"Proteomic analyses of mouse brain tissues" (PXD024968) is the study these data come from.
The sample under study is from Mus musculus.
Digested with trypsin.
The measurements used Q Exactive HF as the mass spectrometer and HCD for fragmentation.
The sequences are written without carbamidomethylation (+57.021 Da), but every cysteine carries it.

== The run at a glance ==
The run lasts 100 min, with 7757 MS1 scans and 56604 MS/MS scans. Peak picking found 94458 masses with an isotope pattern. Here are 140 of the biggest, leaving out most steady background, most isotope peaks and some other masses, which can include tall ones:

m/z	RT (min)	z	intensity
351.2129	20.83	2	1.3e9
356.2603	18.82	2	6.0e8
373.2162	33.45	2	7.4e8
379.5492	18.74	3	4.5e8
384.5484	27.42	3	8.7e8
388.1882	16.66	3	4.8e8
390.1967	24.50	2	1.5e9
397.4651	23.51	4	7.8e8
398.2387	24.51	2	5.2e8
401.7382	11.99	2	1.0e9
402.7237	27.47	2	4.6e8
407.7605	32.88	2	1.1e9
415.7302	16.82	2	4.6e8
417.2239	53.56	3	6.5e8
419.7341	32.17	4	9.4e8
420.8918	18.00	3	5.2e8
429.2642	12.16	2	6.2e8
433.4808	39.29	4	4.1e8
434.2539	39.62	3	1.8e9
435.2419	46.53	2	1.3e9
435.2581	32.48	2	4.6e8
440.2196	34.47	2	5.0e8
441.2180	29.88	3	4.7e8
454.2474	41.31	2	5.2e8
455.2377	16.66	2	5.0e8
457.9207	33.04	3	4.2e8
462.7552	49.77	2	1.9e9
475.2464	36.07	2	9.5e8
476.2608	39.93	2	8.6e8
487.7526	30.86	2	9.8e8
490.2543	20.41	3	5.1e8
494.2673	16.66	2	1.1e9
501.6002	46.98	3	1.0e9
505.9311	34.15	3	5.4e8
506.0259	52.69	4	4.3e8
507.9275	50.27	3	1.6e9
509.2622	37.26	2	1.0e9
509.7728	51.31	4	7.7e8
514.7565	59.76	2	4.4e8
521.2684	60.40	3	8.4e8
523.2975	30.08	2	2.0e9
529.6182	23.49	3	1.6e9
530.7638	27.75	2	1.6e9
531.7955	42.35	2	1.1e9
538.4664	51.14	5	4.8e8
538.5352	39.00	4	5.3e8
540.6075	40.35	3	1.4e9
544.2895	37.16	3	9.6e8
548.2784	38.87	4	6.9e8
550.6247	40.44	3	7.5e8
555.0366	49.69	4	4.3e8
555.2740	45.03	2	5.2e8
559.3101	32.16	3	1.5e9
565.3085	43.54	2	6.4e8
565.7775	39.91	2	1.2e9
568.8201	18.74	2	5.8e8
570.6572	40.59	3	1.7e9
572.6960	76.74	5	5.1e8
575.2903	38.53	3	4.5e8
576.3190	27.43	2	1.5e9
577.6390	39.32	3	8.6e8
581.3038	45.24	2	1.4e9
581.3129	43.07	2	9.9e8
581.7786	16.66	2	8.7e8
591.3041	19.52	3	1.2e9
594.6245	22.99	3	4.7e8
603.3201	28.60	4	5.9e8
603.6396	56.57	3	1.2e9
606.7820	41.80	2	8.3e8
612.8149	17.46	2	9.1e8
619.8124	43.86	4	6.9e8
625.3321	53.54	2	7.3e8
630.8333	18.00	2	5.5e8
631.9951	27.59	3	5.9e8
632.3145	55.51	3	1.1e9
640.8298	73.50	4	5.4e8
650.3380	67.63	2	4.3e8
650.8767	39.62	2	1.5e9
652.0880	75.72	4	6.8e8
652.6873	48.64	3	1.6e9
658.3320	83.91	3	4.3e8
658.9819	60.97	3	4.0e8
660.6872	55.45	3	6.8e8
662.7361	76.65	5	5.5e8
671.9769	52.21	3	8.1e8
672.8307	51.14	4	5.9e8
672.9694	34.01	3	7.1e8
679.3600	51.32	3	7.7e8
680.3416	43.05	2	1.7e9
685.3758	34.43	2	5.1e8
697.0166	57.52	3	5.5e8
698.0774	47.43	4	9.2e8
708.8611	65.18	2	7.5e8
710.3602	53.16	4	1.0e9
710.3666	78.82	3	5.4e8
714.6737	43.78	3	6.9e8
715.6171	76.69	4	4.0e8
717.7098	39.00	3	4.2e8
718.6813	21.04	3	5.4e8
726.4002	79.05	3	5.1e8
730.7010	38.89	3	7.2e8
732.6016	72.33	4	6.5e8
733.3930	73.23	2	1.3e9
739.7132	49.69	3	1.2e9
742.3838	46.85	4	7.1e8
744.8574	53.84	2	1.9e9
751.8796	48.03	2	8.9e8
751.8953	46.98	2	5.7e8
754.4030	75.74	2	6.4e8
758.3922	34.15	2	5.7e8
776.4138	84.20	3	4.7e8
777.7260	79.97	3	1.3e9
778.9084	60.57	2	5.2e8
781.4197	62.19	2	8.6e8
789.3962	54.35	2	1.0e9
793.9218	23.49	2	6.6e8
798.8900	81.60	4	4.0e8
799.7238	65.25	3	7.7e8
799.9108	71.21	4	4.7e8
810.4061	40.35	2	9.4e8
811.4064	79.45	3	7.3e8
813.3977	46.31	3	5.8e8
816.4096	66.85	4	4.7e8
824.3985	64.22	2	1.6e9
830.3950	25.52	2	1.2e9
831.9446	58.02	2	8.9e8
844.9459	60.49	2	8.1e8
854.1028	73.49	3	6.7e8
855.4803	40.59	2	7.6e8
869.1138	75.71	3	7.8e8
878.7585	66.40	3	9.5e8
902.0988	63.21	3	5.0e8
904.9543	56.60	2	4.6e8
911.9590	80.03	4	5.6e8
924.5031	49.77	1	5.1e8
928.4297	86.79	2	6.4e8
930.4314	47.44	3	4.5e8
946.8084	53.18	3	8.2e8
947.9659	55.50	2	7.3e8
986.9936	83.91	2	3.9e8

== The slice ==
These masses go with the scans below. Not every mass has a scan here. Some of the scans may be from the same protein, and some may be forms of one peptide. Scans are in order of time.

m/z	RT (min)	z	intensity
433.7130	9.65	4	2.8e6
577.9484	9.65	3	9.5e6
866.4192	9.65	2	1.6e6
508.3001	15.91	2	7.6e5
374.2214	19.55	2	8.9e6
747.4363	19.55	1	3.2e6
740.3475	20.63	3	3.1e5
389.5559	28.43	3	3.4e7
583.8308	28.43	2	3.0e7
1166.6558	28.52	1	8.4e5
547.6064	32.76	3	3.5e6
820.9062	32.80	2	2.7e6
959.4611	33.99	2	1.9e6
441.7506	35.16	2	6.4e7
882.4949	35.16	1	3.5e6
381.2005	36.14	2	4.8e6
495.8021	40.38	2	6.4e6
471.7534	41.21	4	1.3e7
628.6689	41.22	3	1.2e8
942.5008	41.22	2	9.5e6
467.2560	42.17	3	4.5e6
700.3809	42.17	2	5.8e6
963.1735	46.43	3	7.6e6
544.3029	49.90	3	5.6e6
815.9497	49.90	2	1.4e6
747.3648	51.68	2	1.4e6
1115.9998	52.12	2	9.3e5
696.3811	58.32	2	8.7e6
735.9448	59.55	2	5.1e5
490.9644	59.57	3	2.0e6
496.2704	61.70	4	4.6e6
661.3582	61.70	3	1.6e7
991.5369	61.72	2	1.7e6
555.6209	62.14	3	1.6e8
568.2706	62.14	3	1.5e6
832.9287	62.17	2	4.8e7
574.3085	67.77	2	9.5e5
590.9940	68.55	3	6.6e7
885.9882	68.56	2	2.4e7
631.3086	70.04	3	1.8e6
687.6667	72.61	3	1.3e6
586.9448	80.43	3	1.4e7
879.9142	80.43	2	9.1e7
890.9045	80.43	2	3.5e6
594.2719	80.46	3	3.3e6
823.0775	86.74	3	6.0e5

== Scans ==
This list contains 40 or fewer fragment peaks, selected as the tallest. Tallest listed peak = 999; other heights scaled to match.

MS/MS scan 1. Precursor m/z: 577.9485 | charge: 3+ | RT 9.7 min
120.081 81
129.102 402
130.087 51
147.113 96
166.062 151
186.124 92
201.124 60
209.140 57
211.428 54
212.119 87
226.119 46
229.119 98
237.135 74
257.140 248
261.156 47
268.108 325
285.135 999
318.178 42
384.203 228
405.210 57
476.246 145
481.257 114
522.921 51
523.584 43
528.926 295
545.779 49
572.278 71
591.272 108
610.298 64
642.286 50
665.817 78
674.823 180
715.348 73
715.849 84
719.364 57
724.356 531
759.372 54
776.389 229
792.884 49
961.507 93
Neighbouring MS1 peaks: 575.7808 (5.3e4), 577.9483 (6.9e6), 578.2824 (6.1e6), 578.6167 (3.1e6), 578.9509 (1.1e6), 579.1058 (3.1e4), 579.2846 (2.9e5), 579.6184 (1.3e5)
Peak assignments: 147.11 y1; 261.16 y2; 318.18 y3; 405.21 y4; 476.25 y5; 591.27 y6; 719.36 y7; 776.39 y8; 961.51 y10; 481.26 y10 2+; 545.78 y11 2+; 610.30 y12 2+; 674.82 y13 2+; 724.36 y14 2+; 792.88 y15 2+; 528.93 y15 3+; 285.14 b2; 384.20 b3; 642.29 b5; 129.10 y1-H2O; 130.09 y1-NH3; 665.82 y13-H2O 2+; 715.35 y14-H2O 2+; 715.85 y14-NH3 2+; 257.14 a2; 572.28 precursor-NH3 3+; 186.12 internal GK; 201.12 internal VE-CO; 209.14 internal HV-CO; 229.12 internal VE; 237.14 internal HV; 120.08 immonium F
Candidates, best first: {"FHVEEEGKGKDASGNK": 0.99}

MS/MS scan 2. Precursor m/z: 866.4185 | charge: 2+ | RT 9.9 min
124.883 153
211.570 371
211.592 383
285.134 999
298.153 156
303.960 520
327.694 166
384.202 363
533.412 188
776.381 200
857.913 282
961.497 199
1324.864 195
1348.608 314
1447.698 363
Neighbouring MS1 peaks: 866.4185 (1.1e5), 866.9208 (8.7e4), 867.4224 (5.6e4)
Same neutral mass as scan 1, at another charge and at about the same time. The peaks in common include scan 1's b2, b3, y8 and y10.
Peak assignments: 776.38 y8; 961.50 y10; 1348.61 y13; 1447.70 y14; 285.13 b2; 384.20 b3; 857.91 precursor-NH3 2+
Candidates, best first: {"FHVEEEGKGKDASGNK": 0.90}

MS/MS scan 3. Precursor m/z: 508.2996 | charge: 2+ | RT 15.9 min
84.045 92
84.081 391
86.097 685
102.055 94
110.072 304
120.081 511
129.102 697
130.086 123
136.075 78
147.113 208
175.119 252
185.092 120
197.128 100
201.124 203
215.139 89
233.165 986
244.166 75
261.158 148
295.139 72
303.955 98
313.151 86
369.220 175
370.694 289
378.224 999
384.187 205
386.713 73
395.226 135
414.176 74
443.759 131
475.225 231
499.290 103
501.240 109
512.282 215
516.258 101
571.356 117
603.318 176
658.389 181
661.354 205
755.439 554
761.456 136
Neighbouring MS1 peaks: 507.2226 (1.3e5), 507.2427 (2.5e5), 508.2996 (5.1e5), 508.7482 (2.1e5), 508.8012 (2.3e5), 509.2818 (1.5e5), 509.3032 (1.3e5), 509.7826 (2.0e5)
Peak assignments: 147.11 y1; 244.17 y2; 571.36 y5; 658.39 y6; 755.44 y7; 378.22 y7 2+; 261.16 b2; 129.10 y1-H2O; 130.09 y1-NH3; 369.22 y7-H2O 2+; 233.17 a2; 499.29 precursor-H2O 2+; 185.09 internal PS; 295.14 internal PSQ-H2O; 313.15 internal PSQ; 384.19 internal PSQA; 512.28 internal PSQAK; 84.05 immonium Q-NH3; 84.08 immonium K-NH3; 86.10 immonium L/I; 120.08 immonium F
Candidates, best first: {"FIPSQAKPK": 0.99}

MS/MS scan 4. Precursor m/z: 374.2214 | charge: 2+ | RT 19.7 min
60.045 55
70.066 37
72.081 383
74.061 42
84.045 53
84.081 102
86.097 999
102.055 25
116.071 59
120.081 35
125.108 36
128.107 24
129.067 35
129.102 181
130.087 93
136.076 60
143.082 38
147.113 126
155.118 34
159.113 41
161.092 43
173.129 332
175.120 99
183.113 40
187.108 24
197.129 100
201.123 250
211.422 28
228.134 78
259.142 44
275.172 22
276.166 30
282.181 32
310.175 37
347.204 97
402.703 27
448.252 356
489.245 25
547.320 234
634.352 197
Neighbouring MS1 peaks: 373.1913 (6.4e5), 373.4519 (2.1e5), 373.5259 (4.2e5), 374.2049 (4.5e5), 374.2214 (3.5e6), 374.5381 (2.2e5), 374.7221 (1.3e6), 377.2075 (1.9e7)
Peak assignments: 175.12 y1; 276.17 y2; 347.20 y3; 448.25 y4; 547.32 y5; 634.35 y6; 201.12 b2; 259.14 y2-NH3; 183.11 b2-H2O; 282.18 b3-H2O; 173.13 a2; 159.11 internal SV-CO; 187.11 internal SV; 60.05 immonium S; 72.08 immonium V; 74.06 immonium T; 86.10 immonium L/I
Candidates, best first: {"LSVTATR": 0.99}

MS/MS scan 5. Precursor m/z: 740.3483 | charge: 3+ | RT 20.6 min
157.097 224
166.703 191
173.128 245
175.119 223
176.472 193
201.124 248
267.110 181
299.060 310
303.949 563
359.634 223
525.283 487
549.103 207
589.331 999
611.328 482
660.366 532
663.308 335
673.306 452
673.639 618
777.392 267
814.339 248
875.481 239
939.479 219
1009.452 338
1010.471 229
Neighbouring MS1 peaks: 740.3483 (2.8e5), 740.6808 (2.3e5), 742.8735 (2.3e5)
Peak assignments: 589.33 y5; 660.37 y6; 875.48 y8; 525.28 y10 2+; 1009.45 y19 2+; 673.31 y19 3+; 201.12 b2; 173.13 a2; 673.64 y19 3+ isotope
Candidates, best first: {"LSPSQDHDSSDSSSKAPPTFK isolated at M+1": 0.90}

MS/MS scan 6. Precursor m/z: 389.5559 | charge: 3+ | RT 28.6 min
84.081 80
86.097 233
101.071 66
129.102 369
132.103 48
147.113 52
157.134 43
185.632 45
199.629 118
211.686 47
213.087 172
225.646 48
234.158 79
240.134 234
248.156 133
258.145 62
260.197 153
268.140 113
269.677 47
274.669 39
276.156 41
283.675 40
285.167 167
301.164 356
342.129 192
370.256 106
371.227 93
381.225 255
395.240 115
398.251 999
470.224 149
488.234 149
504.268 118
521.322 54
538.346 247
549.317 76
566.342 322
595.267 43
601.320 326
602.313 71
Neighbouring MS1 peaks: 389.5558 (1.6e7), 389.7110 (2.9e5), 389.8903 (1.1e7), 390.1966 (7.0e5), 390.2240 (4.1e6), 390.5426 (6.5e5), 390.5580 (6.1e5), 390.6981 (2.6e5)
Peak assignments: 132.10 y1; 260.20 y2; 504.27 y4; 601.32 y5; 301.16 y5 2+; 285.17 b2; 398.25 b3; 199.63 b3 2+; 248.16 b4 2+; 566.34 b5; 283.68 b5 2+; 371.23 y3-H2O; 268.14 b2-NH3; 381.23 b3-NH3; 549.32 b5-NH3; 274.67 b5-H2O 2+; 101.07 a1; 370.26 a3; 538.35 a5; 213.09 internal PD; 240.13 internal EK-H2O; 258.15 internal EK; 342.13 internal PDE; 470.22 internal PDEK; 84.08 immonium K-NH3; 86.10 immonium L/I
Candidates, best first: {"QRLPAPDEKI": 0.99}

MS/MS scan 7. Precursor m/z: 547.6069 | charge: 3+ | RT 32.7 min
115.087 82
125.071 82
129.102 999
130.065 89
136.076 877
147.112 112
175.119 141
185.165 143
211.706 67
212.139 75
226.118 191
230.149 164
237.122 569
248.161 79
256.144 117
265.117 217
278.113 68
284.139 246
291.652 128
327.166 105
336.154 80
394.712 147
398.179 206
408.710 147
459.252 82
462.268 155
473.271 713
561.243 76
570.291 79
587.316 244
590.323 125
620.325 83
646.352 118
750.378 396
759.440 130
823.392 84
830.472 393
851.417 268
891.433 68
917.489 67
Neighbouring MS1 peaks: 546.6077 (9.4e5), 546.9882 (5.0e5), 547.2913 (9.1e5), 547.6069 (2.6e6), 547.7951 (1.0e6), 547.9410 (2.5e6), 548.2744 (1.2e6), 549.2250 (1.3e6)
Peak assignments: 147.11 y1; 248.16 y2; 473.27 y4; 587.32 y5; 750.38 y6; 851.42 y7; 230.15 b2; 891.43 b7; 129.10 y1-H2O; 570.29 y5-NH3; 212.14 b2-H2O; 327.17 internal PQT; 398.18 internal PWN; 561.24 internal PWNY; 136.08 immonium Y
Candidates, best first: {"TKPWNYTYNPQTK": 0.99}

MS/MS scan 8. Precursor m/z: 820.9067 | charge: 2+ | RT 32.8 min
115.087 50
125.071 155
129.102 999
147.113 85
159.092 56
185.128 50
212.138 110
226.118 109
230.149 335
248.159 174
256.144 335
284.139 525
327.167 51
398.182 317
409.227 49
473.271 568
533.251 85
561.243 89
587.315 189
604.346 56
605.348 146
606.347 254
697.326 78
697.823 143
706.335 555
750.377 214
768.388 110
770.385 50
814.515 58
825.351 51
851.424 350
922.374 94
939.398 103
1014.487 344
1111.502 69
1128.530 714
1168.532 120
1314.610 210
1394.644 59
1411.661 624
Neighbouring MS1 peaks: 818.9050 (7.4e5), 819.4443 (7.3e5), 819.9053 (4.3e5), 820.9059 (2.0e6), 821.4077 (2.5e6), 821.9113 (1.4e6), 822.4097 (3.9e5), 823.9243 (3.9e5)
Same neutral mass as scan 7, in a different charge state and at about the same time. Recurring here: that scan's b2, y1, y2, y4, y5, y6 and y7.
Peak assignments: 147.11 y1; 248.16 y2; 473.27 y4; 587.32 y5; 750.38 y6; 851.42 y7; 1014.49 y8; 1128.53 y9; 1314.61 y10; 1411.66 y11; 706.34 y11 2+; 770.39 y12 2+; 230.15 b2; 1168.53 b9; 697.33 b11 2+; 129.10 y1-H2O; 1111.50 y9-NH3; 1394.64 y11-NH3; 697.82 y11-NH3 2+; 212.14 b2-H2O; 226.12 internal PQ; 256.14 internal PW-CO; 284.14 internal PW; 327.17 internal PQT; 398.18 internal PWN; 561.24 internal PWNY; 825.35 internal PWNYTY; 159.09 immonium W
Candidates, best first: {"TKPWNYTYNPQTK": 0.99}

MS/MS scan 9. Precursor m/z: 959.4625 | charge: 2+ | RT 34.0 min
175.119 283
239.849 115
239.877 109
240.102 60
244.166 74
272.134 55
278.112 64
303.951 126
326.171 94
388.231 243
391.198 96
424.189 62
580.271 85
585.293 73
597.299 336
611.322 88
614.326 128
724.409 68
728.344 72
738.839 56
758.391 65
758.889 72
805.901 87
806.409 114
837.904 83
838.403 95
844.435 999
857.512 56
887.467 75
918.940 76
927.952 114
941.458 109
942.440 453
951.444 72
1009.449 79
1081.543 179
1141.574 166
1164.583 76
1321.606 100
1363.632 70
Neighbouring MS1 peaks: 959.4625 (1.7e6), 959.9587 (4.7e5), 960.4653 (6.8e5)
Peak assignments: nothing assigned
Candidates, best first: no confident match

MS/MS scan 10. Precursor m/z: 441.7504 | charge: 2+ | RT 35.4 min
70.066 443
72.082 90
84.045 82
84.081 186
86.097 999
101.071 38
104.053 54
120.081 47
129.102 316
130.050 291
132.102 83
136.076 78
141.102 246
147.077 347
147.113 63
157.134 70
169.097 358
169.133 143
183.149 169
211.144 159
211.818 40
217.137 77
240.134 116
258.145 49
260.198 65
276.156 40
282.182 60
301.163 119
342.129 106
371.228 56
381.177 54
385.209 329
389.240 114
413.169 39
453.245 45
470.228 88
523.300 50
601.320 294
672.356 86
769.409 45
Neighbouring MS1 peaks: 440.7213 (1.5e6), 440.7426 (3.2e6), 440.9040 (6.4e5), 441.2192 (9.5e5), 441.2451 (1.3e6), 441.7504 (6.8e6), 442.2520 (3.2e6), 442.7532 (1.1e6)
Against scan 6, this peptide measures about 284.16 Da lighter. Shared peaks include scan 6's y1, y2, y5 and y5 2+. Moved by the same mass: that scan's b5 to 282.18 (b3 here).
Peak assignments: 132.10 y1; 260.20 y2; 389.24 y3; 601.32 y5; 301.16 y5 2+; 672.36 y6; 769.41 y7; 385.21 y7 2+; 211.14 b2; 282.18 b3; 371.23 y3-H2O; 183.15 a2; 141.10 internal PA-CO; 169.10 internal PA; 240.13 internal EK-H2O; 258.15 internal EK; 342.13 internal PDE; 381.18 internal PAPD; 413.17 internal APDE; 470.23 internal PDEK; 70.07 immonium P; 84.05 immonium E-H2O; 84.08 immonium K-NH3; 86.10 immonium L/I
Candidates, best first: {"LPAPDEKI": 0.99}

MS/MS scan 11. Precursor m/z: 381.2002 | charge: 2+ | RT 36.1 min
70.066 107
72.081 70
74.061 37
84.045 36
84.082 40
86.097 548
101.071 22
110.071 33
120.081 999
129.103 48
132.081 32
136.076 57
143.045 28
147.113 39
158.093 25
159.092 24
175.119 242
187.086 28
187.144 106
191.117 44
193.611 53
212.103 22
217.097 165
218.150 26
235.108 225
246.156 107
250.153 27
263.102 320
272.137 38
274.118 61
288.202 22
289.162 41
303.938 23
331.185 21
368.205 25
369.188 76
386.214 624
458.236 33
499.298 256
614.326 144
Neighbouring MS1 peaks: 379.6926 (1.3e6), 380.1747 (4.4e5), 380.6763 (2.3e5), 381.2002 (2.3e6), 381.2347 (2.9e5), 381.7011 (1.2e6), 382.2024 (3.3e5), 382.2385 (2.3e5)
Peak assignments: 175.12 y1; 289.16 y3; 386.21 y4; 193.61 y4 2+; 499.30 y5; 250.15 y5 2+; 263.10 b2; 158.09 y1-NH3; 272.14 y3-NH3; 368.21 y4-H2O; 369.19 y4-NH3; 235.11 a2; 212.10 internal PGG; 70.07 immonium P; 86.10 immonium L/I; 120.08 immonium F
Candidates, best first: {"DFLPGGR": 0.95}

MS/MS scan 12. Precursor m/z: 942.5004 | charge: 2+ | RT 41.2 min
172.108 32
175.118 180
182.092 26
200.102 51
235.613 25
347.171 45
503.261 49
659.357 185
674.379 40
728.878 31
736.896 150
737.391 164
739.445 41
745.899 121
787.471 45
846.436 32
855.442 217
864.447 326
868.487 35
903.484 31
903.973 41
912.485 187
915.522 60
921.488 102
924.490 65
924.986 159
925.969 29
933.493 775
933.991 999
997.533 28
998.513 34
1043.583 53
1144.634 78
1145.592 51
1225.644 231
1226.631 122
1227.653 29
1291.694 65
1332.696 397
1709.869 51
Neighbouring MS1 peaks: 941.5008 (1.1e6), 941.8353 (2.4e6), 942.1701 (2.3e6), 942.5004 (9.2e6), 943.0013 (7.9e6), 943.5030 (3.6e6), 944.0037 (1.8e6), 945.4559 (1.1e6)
Peak assignments: 175.12 y1; 503.26 y4; 659.36 y5; 864.45 y14 2+; 739.45 b6; 868.49 b7; 997.53 b8; 1225.64 b10; 1709.87 b14; 855.44 b14 2+; 846.44 b14-H2O 2+; 933.49 precursor-H2O 2+; 933.99 precursor-NH3 2+; 172.11 internal AQ-CO; 200.10 internal AQ
Candidates, best first: {"RIQLVEEELDRAQER": 0.99}

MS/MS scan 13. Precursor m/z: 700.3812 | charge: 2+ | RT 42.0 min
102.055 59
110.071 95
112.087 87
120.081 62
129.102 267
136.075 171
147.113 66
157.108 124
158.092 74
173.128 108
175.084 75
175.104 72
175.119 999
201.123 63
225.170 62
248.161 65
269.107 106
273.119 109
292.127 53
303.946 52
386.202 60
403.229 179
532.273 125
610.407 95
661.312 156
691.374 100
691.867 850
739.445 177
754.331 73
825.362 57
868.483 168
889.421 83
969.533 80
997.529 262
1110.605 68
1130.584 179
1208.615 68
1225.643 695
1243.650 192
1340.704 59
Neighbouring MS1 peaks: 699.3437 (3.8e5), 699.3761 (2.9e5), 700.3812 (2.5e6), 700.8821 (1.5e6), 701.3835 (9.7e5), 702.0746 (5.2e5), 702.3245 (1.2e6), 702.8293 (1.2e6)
Compared with scan 12, the neutral mass is about 484.24 Da lighter. Recurring here: that scan's b6, b7, b8, b10 and y1.
Peak assignments: 175.12 y1; 403.23 y3; 532.27 y4; 661.31 y5; 889.42 y7; 1243.65 y10; 610.41 b5; 739.45 b6; 868.48 b7; 997.53 b8; 1110.61 b9; 1225.64 b10; 157.11 y1-H2O; 158.09 y1-NH3; 273.12 y2-NH3; 386.20 y3-NH3; 1208.62 b10-NH3; 969.53 a8; 691.37 precursor-H2O 2+; 691.87 precursor-NH3 2+; 102.06 immonium E; 112.09 immonium R-NH3
Candidates, best first: {"RIQLVEEELDR": 0.99}

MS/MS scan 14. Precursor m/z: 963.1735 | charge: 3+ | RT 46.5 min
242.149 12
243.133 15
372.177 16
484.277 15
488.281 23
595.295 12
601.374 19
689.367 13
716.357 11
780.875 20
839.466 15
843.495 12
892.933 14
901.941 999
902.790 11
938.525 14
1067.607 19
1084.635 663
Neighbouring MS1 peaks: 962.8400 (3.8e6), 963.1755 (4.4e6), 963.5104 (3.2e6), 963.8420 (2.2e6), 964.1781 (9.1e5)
Peak assignments: nothing assigned
Candidates, best first: unidentified

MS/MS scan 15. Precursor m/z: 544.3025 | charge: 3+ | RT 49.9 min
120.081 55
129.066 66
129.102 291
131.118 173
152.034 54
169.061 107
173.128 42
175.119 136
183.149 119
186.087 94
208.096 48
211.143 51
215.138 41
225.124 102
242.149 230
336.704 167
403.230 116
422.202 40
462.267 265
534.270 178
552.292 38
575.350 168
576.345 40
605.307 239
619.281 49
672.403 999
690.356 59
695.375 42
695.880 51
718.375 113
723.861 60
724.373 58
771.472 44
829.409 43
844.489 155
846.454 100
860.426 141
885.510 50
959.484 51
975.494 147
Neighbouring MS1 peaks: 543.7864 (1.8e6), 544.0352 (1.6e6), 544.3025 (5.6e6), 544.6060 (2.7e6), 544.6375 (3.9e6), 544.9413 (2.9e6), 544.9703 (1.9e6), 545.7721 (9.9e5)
Peak assignments: 175.12 y1; 462.27 y4; 575.35 y5; 672.40 y6; 336.70 y6 2+; 771.47 y7; 885.51 y8; 695.38 y13 2+; 242.15 b2; 860.43 b8; 959.48 b9; 225.12 b2-NH3; 422.20 b8-NH3 2+; 183.15 internal PL-CO; 211.14 internal PL; 120.08 immonium F; 695.88 y13 2+ isotope
Candidates, best first: {"LQGGKDFNVPLSISR": 0.99}
Probably mixed in: GQDDLKEQLAMVER/3 at m/z 544.61, with 186.09 b2; 403.23 y3; 534.27 y4; 605.31 y5; 846.45 y7; 975.49 y8

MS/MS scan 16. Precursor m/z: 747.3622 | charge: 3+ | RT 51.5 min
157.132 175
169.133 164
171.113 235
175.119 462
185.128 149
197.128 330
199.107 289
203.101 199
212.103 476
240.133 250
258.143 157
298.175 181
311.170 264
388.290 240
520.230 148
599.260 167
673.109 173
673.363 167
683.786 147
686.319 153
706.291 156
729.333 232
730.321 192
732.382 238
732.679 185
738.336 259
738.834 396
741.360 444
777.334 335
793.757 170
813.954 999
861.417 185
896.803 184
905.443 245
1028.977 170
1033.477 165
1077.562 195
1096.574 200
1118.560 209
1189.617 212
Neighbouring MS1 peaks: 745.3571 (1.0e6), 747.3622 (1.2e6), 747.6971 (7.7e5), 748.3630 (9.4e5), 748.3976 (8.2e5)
Peak assignments: 175.12 y1; 520.23 y4; 706.29 y6; 777.33 y7; 905.44 y8; 185.13 b2; 732.38 b13 2+; 1033.48 b19 2+; 1118.56 b10-NH3; 157.13 a2; 741.36 precursor-H2O 3+
Candidates, best first: {"LATALQKLEEAEKAADESER + a calcium ion in place of two protons (+37.947 Da) (site open)": 0.40, "something else": 0.60}

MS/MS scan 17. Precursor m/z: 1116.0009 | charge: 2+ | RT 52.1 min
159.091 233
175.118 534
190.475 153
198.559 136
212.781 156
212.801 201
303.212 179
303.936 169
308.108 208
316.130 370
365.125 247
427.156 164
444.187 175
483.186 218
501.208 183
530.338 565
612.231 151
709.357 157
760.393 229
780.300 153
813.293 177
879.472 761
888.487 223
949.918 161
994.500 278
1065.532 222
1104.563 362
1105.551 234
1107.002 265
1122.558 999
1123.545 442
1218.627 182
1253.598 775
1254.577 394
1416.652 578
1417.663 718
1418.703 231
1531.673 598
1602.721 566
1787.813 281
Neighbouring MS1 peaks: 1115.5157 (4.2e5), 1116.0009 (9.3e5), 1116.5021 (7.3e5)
Peak assignments: 175.12 y1; 303.21 y2; 530.34 y4; 879.47 y7; 994.50 y8; 1065.53 y9; 1122.56 y10; 1253.60 y11; 1416.65 y12; 1531.67 y13; 1602.72 y14; 1787.81 y16; 316.13 b2; 444.19 b3; 501.21 b4; 1104.56 y10-H2O; 949.92 y17-NH3 2+; 427.16 b3-NH3; 612.23 b5-NH3; 1107.00 precursor-H2O 2+; 159.09 immonium W; 1417.66 y12 isotope
Candidates, best first: {"WEQGQADYMGADSFDNIKR": 0.90}

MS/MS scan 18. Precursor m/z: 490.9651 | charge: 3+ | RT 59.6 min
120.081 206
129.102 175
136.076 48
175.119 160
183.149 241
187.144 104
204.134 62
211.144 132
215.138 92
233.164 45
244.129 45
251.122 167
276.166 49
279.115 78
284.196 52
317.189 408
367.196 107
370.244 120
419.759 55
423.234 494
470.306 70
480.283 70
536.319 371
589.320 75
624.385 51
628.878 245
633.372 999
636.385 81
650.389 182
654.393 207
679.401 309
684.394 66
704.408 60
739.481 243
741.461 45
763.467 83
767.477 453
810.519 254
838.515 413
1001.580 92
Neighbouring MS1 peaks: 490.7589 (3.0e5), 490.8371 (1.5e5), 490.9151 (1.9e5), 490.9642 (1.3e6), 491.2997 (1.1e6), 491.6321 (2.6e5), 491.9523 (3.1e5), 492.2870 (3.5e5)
Peak assignments: 175.12 y1; 276.17 y2; 423.23 y3; 536.32 y4; 633.37 y5; 317.19 y5 2+; 704.41 y6; 1001.58 y9; 628.88 y11 2+; 679.40 y12 2+; 215.14 b2; 470.31 b4; 654.39 b6; 767.48 b7; 838.52 b8; 419.76 b8 2+; 636.39 b6-H2O; 187.14 a2; 739.48 a7; 810.52 a8; 183.15 internal PL-CO; 211.14 internal PL; 120.08 immonium F
Candidates, best first: {"LTVRPSLAPLFTR": 0.99}

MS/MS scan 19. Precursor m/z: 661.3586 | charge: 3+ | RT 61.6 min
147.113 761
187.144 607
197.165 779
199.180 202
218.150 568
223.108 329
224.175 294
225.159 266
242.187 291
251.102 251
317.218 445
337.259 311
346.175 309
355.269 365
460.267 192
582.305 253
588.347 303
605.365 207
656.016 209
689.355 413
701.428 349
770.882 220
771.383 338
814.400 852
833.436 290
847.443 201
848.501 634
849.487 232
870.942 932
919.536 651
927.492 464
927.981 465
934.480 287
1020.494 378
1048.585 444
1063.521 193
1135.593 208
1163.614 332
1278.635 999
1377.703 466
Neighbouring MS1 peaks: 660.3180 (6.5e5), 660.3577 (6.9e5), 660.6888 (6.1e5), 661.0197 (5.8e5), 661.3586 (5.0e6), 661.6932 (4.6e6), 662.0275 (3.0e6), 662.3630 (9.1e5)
Peak assignments: 147.11 y1; 218.15 y2; 317.22 y3; 588.35 y5; 701.43 y6; 848.50 y7; 919.54 y8; 460.27 y8 2+; 1048.59 y9; 1163.61 y10; 582.31 y10 2+; 1278.64 y11; 1377.70 y12; 689.36 y12 2+; 770.88 y13 2+; 814.40 y14 2+; 870.94 y15 2+; 927.49 y16 2+; 242.19 b2; 355.27 b3; 605.37 b5; 934.48 b8; 1063.52 b9; 833.44 b14 2+; 224.18 b2-H2O; 225.16 b2-NH3; 337.26 b3-H2O; 223.11 internal SY-CO; 251.10 internal SY; 771.38 y13 2+ isotope
Candidates, best first: {"KLLSYVDDEAFIRDVAK": 0.99}

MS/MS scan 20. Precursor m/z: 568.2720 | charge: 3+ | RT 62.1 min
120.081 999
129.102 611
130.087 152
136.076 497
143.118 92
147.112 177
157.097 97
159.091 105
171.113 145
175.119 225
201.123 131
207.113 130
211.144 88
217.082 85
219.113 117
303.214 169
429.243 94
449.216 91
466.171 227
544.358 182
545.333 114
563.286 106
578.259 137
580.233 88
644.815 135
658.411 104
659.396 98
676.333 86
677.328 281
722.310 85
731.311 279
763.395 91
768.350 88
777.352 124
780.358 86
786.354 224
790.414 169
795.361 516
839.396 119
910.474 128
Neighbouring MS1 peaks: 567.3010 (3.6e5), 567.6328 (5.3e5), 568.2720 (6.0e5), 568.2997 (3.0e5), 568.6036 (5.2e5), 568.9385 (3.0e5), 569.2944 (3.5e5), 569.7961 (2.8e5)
Peak assignments: 147.11 y1; 303.21 y2; 544.36 y4; 563.29 y9 2+; 644.82 y10 2+; 795.36 y13 2+; 171.11 b2; 129.10 y1-H2O; 130.09 y1-NH3; 786.35 y13-H2O 2+; 143.12 a2; 136.08 immonium Y
Candidates, best first: {"IGEDYISDLDQLRK with a potassium ion in place of a proton (+37.956 Da) (unlocalised)": 0.90}

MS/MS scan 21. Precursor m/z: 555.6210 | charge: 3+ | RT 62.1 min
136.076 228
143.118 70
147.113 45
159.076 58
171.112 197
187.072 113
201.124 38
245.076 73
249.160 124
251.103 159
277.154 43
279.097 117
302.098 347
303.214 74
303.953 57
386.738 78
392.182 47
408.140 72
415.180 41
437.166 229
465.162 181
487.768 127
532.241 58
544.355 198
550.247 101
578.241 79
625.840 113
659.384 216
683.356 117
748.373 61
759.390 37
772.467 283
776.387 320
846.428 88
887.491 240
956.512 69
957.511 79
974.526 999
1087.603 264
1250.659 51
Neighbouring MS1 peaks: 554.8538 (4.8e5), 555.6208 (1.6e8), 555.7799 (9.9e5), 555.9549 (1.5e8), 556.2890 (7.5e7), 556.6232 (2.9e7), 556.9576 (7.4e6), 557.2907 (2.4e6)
Against scan 20, the neutral mass is about 37.95 Da lighter. Shared peaks include scan 20's b2, y1, y2 and y4. Moved by the same mass, divided by the ion's charge: that scan's y10 2+ to 625.84, y13 2+ to 776.39.
Peak assignments: 147.11 y1; 303.21 y2; 544.36 y4; 659.38 y5; 772.47 y6; 386.74 y6 2+; 887.49 y7; 974.53 y8; 487.77 y8 2+; 1087.60 y9; 1250.66 y10; 625.84 y10 2+; 683.36 y11 2+; 776.39 y13 2+; 171.11 b2; 415.18 b4; 578.24 b5; 956.51 y8-H2O; 957.51 y8-NH3; 143.12 a2; 550.25 a5; 159.08 internal GE-CO; 187.07 internal GE; 201.12 internal IS; 245.08 internal ED; 249.16 internal YI-CO; 251.10 internal DY-CO; 277.15 internal YI; 279.10 internal DY; 302.10 internal GED; 392.18 internal DYI; 408.14 internal EDY; 465.16 internal GEDY; 136.08 immonium Y
Candidates, best first: {"IGEDYISDLDQLRK": 0.99}

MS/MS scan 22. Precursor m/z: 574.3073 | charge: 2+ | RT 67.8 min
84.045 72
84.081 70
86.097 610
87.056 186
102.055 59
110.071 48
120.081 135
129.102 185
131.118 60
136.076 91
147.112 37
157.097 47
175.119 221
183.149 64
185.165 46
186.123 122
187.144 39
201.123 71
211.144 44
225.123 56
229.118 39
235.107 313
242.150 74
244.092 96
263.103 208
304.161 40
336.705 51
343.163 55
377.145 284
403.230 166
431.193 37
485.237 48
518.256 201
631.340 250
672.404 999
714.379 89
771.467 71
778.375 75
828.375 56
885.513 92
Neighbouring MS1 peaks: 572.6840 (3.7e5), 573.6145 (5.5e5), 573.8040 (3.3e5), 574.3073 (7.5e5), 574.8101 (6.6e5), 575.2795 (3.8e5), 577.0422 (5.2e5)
Compared with scan 15, the neutral mass is about 483.29 Da lighter. Shared peaks include scan 15's y1, y6, y6 2+, y7 and y8. Moved by the same mass: scan 15's b8 to 377.15 (b3 here).
Peak assignments: 175.12 y1; 672.40 y6; 336.71 y6 2+; 771.47 y7; 885.51 y8; 263.10 b2; 377.15 b3; 235.11 a2; 183.15 internal PL-CO; 201.12 internal LS; 211.14 internal PL; 86.10 immonium L/I; 87.06 immonium N; 120.08 immonium F
Candidates, best first: {"DFNVPLSISR": 0.90}

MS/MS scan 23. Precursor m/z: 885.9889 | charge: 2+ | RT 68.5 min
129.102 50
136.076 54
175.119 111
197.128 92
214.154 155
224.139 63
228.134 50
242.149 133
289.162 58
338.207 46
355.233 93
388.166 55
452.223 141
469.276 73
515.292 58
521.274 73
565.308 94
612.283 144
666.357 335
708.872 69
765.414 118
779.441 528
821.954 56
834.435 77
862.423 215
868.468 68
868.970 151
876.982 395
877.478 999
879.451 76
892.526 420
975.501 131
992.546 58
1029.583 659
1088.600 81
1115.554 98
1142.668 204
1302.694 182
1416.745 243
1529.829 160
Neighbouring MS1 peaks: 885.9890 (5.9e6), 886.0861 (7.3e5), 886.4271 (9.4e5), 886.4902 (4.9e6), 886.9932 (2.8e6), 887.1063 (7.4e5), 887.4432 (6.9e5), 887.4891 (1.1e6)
Peak assignments: 175.12 y1; 289.16 y2; 452.22 y3; 565.31 y4; 666.36 y5; 779.44 y6; 892.53 y7; 1029.58 y8; 515.29 y8 2+; 1142.67 y9; 1302.69 y10; 1416.75 y11; 708.87 y11 2+; 1529.83 y12; 765.41 y12 2+; 821.95 y13 2+; 242.15 b2; 355.23 b3; 469.28 b4; 879.45 b7; 224.14 b2-H2O; 338.21 b3-NH3; 612.28 b5-NH3; 862.42 b7-NH3; 975.50 b8-NH3; 1088.60 b9-NH3; 214.15 a2; 876.98 precursor-H2O 2+; 877.48 precursor-NH3 2+; 228.13 internal LN; 388.17 internal LNC; 136.08 immonium Y
Candidates, best first: {"QLLNCLHIITLYNR": 0.99}

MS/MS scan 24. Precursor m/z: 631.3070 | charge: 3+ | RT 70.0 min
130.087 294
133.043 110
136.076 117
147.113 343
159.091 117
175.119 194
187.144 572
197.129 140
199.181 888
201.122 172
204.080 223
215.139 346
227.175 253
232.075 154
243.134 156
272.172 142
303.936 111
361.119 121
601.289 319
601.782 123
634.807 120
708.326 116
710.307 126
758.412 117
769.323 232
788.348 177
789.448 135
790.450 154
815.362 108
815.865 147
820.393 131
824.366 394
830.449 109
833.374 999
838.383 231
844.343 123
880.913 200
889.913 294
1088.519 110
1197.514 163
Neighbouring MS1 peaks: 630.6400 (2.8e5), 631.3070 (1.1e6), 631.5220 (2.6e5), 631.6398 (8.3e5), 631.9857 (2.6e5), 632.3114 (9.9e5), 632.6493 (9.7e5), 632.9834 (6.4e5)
Peak assignments: 147.11 y1; 708.33 y12 2+; 833.37 y14 2+; 889.91 y15 2+; 227.18 b2; 788.35 b13 2+; 130.09 y1-NH3; 201.12 y2-NH3; 824.37 y14-H2O 2+; 880.91 y15-H2O 2+; 199.18 a2; 136.08 immonium Y
Candidates, best first: {"LLSYVDDEAFIRDVAK plus a calcium ion in place of two protons (+37.947 Da), site not determined": 0.40, "something else": 0.60}

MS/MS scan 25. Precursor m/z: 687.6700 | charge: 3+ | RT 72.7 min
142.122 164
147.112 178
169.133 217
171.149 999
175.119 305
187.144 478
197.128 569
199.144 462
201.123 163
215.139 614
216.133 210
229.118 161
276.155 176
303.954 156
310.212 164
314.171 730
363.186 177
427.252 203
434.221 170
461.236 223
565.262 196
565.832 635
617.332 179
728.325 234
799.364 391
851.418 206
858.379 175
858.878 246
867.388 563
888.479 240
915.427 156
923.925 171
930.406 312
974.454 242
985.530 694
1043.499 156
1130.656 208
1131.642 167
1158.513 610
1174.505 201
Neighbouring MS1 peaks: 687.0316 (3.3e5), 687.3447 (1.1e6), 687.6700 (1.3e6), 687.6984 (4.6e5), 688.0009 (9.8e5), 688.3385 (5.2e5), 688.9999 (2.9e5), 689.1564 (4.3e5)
Peak assignments: 147.11 y1; 461.24 y4; 851.42 y7; 867.39 y15 2+; 923.93 y16 2+; 974.45 y17 2+; 215.14 b2; 201.12 y2-NH3; 858.38 y15-H2O 2+; 858.88 y15-NH3 2+; 915.43 y16-NH3 2+; 197.13 b2-H2O; 310.21 b3-H2O; 187.14 a2
Candidates, best first: {"ITLPVDFVTADKFDENAK, carrying a potassium ion in place of a proton (+37.956 Da) at an undetermined site": 0.40, "something else": 0.60}

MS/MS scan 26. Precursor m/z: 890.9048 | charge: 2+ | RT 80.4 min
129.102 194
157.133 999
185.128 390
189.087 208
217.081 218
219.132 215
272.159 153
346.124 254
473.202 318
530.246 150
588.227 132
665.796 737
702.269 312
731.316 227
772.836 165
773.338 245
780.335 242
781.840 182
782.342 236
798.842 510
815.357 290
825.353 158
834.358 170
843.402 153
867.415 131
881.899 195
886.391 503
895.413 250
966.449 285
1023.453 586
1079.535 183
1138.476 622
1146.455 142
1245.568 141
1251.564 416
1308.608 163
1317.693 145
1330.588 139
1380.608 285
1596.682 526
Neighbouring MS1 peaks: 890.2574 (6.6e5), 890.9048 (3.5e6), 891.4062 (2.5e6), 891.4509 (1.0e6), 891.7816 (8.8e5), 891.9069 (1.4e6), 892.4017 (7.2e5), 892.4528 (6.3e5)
Peak assignments: 219.13 y2; 588.23 y5; 702.27 y6; 815.36 y7; 886.39 y8; 1023.45 y9; 1138.48 y10; 1251.56 y11; 1380.61 y12; 1596.68 y14; 798.84 y14 2+; 185.13 b2; 272.16 b3; 530.25 b5; 895.41 b8; 966.45 b9; 1079.54 b10; 1330.59 b12; 665.80 b12 2+; 731.32 b13 2+; 781.84 b14 2+; 825.35 b15 2+; 772.84 b14-H2O 2+; 157.13 a2; 867.42 a8; 881.90 precursor-H2O 2+; 189.09 internal TS; 217.08 internal SE; 346.12 internal SEE; 773.34 b14-H2O 2+ isotope; 782.34 b14 2+ isotope
Candidates, best first: {"AISEELDHALNDMTSI with a sodium ion in place of a proton (+21.982 Da); the site is not settled": 0.90}

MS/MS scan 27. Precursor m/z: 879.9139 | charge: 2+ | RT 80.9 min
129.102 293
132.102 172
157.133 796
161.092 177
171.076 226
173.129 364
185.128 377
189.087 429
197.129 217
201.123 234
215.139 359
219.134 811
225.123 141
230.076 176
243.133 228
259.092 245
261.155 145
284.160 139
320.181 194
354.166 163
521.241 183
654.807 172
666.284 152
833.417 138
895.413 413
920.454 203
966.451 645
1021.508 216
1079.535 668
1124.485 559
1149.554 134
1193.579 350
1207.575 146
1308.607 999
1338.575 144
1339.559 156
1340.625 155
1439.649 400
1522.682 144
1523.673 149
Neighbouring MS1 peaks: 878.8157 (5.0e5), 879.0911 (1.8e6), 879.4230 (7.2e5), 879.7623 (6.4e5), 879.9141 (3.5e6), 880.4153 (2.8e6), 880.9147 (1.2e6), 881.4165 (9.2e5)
Relative to scan 26, this peptide measures about 21.98 Da lighter. Recurring here: scan 26's b2, b8, b9, b10 and y2. Moved by the same mass, divided by the ion's charge: that scan's b12 to 1308.61, b12 2+ to 654.81.
Peak assignments: 132.10 y1; 219.13 y2; 320.18 y3; 185.13 b2; 895.41 b8; 966.45 b9; 1079.54 b10; 1193.58 b11; 1308.61 b12; 654.81 b12 2+; 1439.65 b13; 201.12 y2-H2O; 1340.63 y12-H2O; 1522.68 b14-H2O; 1523.67 b14-NH3; 157.13 a2; 161.09 internal TS-CO; 171.08 internal TS-H2O; 189.09 internal TS; 215.14 internal EL-CO; 225.12 internal EL-H2O; 230.08 internal ND; 243.13 internal EL; 259.09 internal EE
Candidates, best first: {"AISEELDHALNDMTSI": 0.99}

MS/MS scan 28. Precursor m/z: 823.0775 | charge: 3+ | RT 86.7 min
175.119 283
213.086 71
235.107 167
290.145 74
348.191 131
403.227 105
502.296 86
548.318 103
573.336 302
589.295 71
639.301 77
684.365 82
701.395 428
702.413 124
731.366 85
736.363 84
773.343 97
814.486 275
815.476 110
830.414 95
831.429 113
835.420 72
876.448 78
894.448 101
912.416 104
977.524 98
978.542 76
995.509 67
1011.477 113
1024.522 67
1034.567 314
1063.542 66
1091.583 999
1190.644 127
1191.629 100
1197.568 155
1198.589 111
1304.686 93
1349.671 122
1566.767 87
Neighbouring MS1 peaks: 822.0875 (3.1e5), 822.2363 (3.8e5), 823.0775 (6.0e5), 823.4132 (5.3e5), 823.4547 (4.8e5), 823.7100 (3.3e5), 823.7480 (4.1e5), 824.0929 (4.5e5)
Peak assignments: 175.12 y1; 290.15 y2; 403.23 y3; 502.30 y4; 573.34 y5; 701.40 y6; 814.49 y7; 977.52 y8; 1034.57 y9; 1091.58 y10; 1190.64 y11; 1304.69 y12; 1566.77 y14; 1198.59 y21 2+; 773.34 b7; 639.30 b11 2+; 684.37 y6-NH3; 213.09 internal PN[Deamidated]
Candidates, best first: {"APN[Deamidated]DFNLKDFNVGGYIQAVLDR": 0.55, "APNDFN[Deamidated]LKDFNVGGYIQAVLDR": 0.35}

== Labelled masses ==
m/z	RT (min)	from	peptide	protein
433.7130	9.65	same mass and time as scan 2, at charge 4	FHVEEEGKGKDASGNK	Pgk1
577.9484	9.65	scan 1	FHVEEEGKGKDASGNK	Pgk1
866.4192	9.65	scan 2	FHVEEEGKGKDASGNK	Pgk1
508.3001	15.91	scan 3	FIPSQAKPK	Speg
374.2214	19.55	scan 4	LSVTATR	Uqcrc2 (or a close relative)
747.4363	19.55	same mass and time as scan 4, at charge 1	LSVTATR	Uqcrc2 (or a close relative)
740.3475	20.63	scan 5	LSPSQDHDSSDSSSKAPPTFK isolated at M+1	Speg
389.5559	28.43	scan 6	QRLPAPDEKI	Pygm
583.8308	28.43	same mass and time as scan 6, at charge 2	QRLPAPDEKI	Pygm
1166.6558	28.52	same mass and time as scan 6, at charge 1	QRLPAPDEKI	Pygm
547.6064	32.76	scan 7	TKPWNYTYNPQTK	Gyg1
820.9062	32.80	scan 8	TKPWNYTYNPQTK	Gyg1
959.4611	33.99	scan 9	unknown	-
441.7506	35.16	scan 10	LPAPDEKI	Pygm
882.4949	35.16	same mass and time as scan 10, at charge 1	LPAPDEKI	Pygm
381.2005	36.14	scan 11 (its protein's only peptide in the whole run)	DFLPGGR	Pias2 (rests on one peptide)
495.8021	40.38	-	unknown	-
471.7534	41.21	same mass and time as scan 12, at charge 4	RIQLVEEELDRAQER	Tpm1 (or a close relative)
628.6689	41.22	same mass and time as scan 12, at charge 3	RIQLVEEELDRAQER	Tpm1 (or a close relative)
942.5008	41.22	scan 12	RIQLVEEELDRAQER	Tpm1 (or a close relative)
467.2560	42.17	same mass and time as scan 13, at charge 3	RIQLVEEELDR	Tpm1 (or a close relative)
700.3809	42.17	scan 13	RIQLVEEELDR	Tpm1 (or a close relative)
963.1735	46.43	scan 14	unknown	-
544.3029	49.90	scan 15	LQGGKDFNVPLSISR	Pdlim7
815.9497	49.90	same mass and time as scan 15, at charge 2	LQGGKDFNVPLSISR	Pdlim7
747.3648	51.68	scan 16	LATALQKLEEAEKAADESER with a calcium ion in place of two protons (+37.947 Da); the site is not settled (only a guess)	Tpm1 (or a close relative), if the peptide is right
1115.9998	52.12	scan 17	WEQGQADYMGADSFDNIKR	Gyg1
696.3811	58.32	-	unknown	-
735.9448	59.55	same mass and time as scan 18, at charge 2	LTVRPSLAPLFTR	Speg
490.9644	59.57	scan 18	LTVRPSLAPLFTR	Speg
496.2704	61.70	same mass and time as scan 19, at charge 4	KLLSYVDDEAFIRDVAK	Pygm
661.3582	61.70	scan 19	KLLSYVDDEAFIRDVAK	Pygm
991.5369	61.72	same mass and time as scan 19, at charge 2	KLLSYVDDEAFIRDVAK	Pygm
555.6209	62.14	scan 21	IGEDYISDLDQLRK	Pygm
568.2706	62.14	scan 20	IGEDYISDLDQLRK plus a potassium ion in place of a proton (+37.956 Da), site not determined	Pygm
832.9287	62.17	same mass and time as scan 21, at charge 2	IGEDYISDLDQLRK	Pygm
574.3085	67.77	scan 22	DFNVPLSISR	Pdlim7
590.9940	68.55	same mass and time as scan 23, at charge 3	QLLNCLHIITLYNR	Pygm (or a close relative)
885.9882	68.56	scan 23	QLLNCLHIITLYNR	Pygm (or a close relative)
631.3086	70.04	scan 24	LLSYVDDEAFIRDVAK + a calcium ion in place of two protons (+37.947 Da) (site open) (only a guess)	Pygm, if the peptide is right
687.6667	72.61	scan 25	ITLPVDFVTADKFDENAK with a potassium ion in place of a proton (+37.956 Da) (unlocalised) (only a guess)	Pgk1, if the peptide is right
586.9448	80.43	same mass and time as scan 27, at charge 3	AISEELDHALNDMTSI	Tpm1
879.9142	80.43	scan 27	AISEELDHALNDMTSI	Tpm1
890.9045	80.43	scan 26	AISEELDHALNDMTSI with a sodium ion in place of a proton (+21.982 Da) (unlocalised)	Tpm1
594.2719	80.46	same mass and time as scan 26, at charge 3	AISEELDHALNDMTSI + a sodium ion in place of a proton (+21.982 Da) (site open)	Tpm1
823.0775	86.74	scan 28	APN[Deamidated]DFNLKDFNVGGYIQAVLDR (site uncertain)	Pygm

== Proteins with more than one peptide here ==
- Scans 3, 5 and 18: 3 peptides of Striated muscle-specific serine/threonine-protein kinase (Speg, Q62407). These scans cover residues 857-877, 1061-1073 and 1636-1644 of its 3262 residues.
- Scans 6, 10, 19, 20, 21, 23 and 28: 6 peptides of Glycogen phosphorylase, muscle form (Pygm, Q9WUB3). These scans cover residues 249-270, 508-537, 577-590 and 833-842 of its 842 residues. 1 of the peptides could also come from a close relative. Scan 24 may belong here too.
- Scans 7, 8 and 17: 2 peptides of Glycogenin-1 (Gyg1, Q9R062). These scans cover residues 217-229 and 308-326 of its 333 residues.
- Scans 12, 13, 26 and 27: 3 peptides of Tropomyosin alpha-1 chain (Tpm1, P58771). These scans cover residues 91-105 and 269-284 of its 284 residues. 2 of the peptides could also come from a close relative. Scan 16 may belong here too.
- Scans 15 and 22: 2 peptides of PDZ and LIM domain protein 7 (Pdlim7, Q3TJD7). These scans cover residues 18-32 of its 457 residues.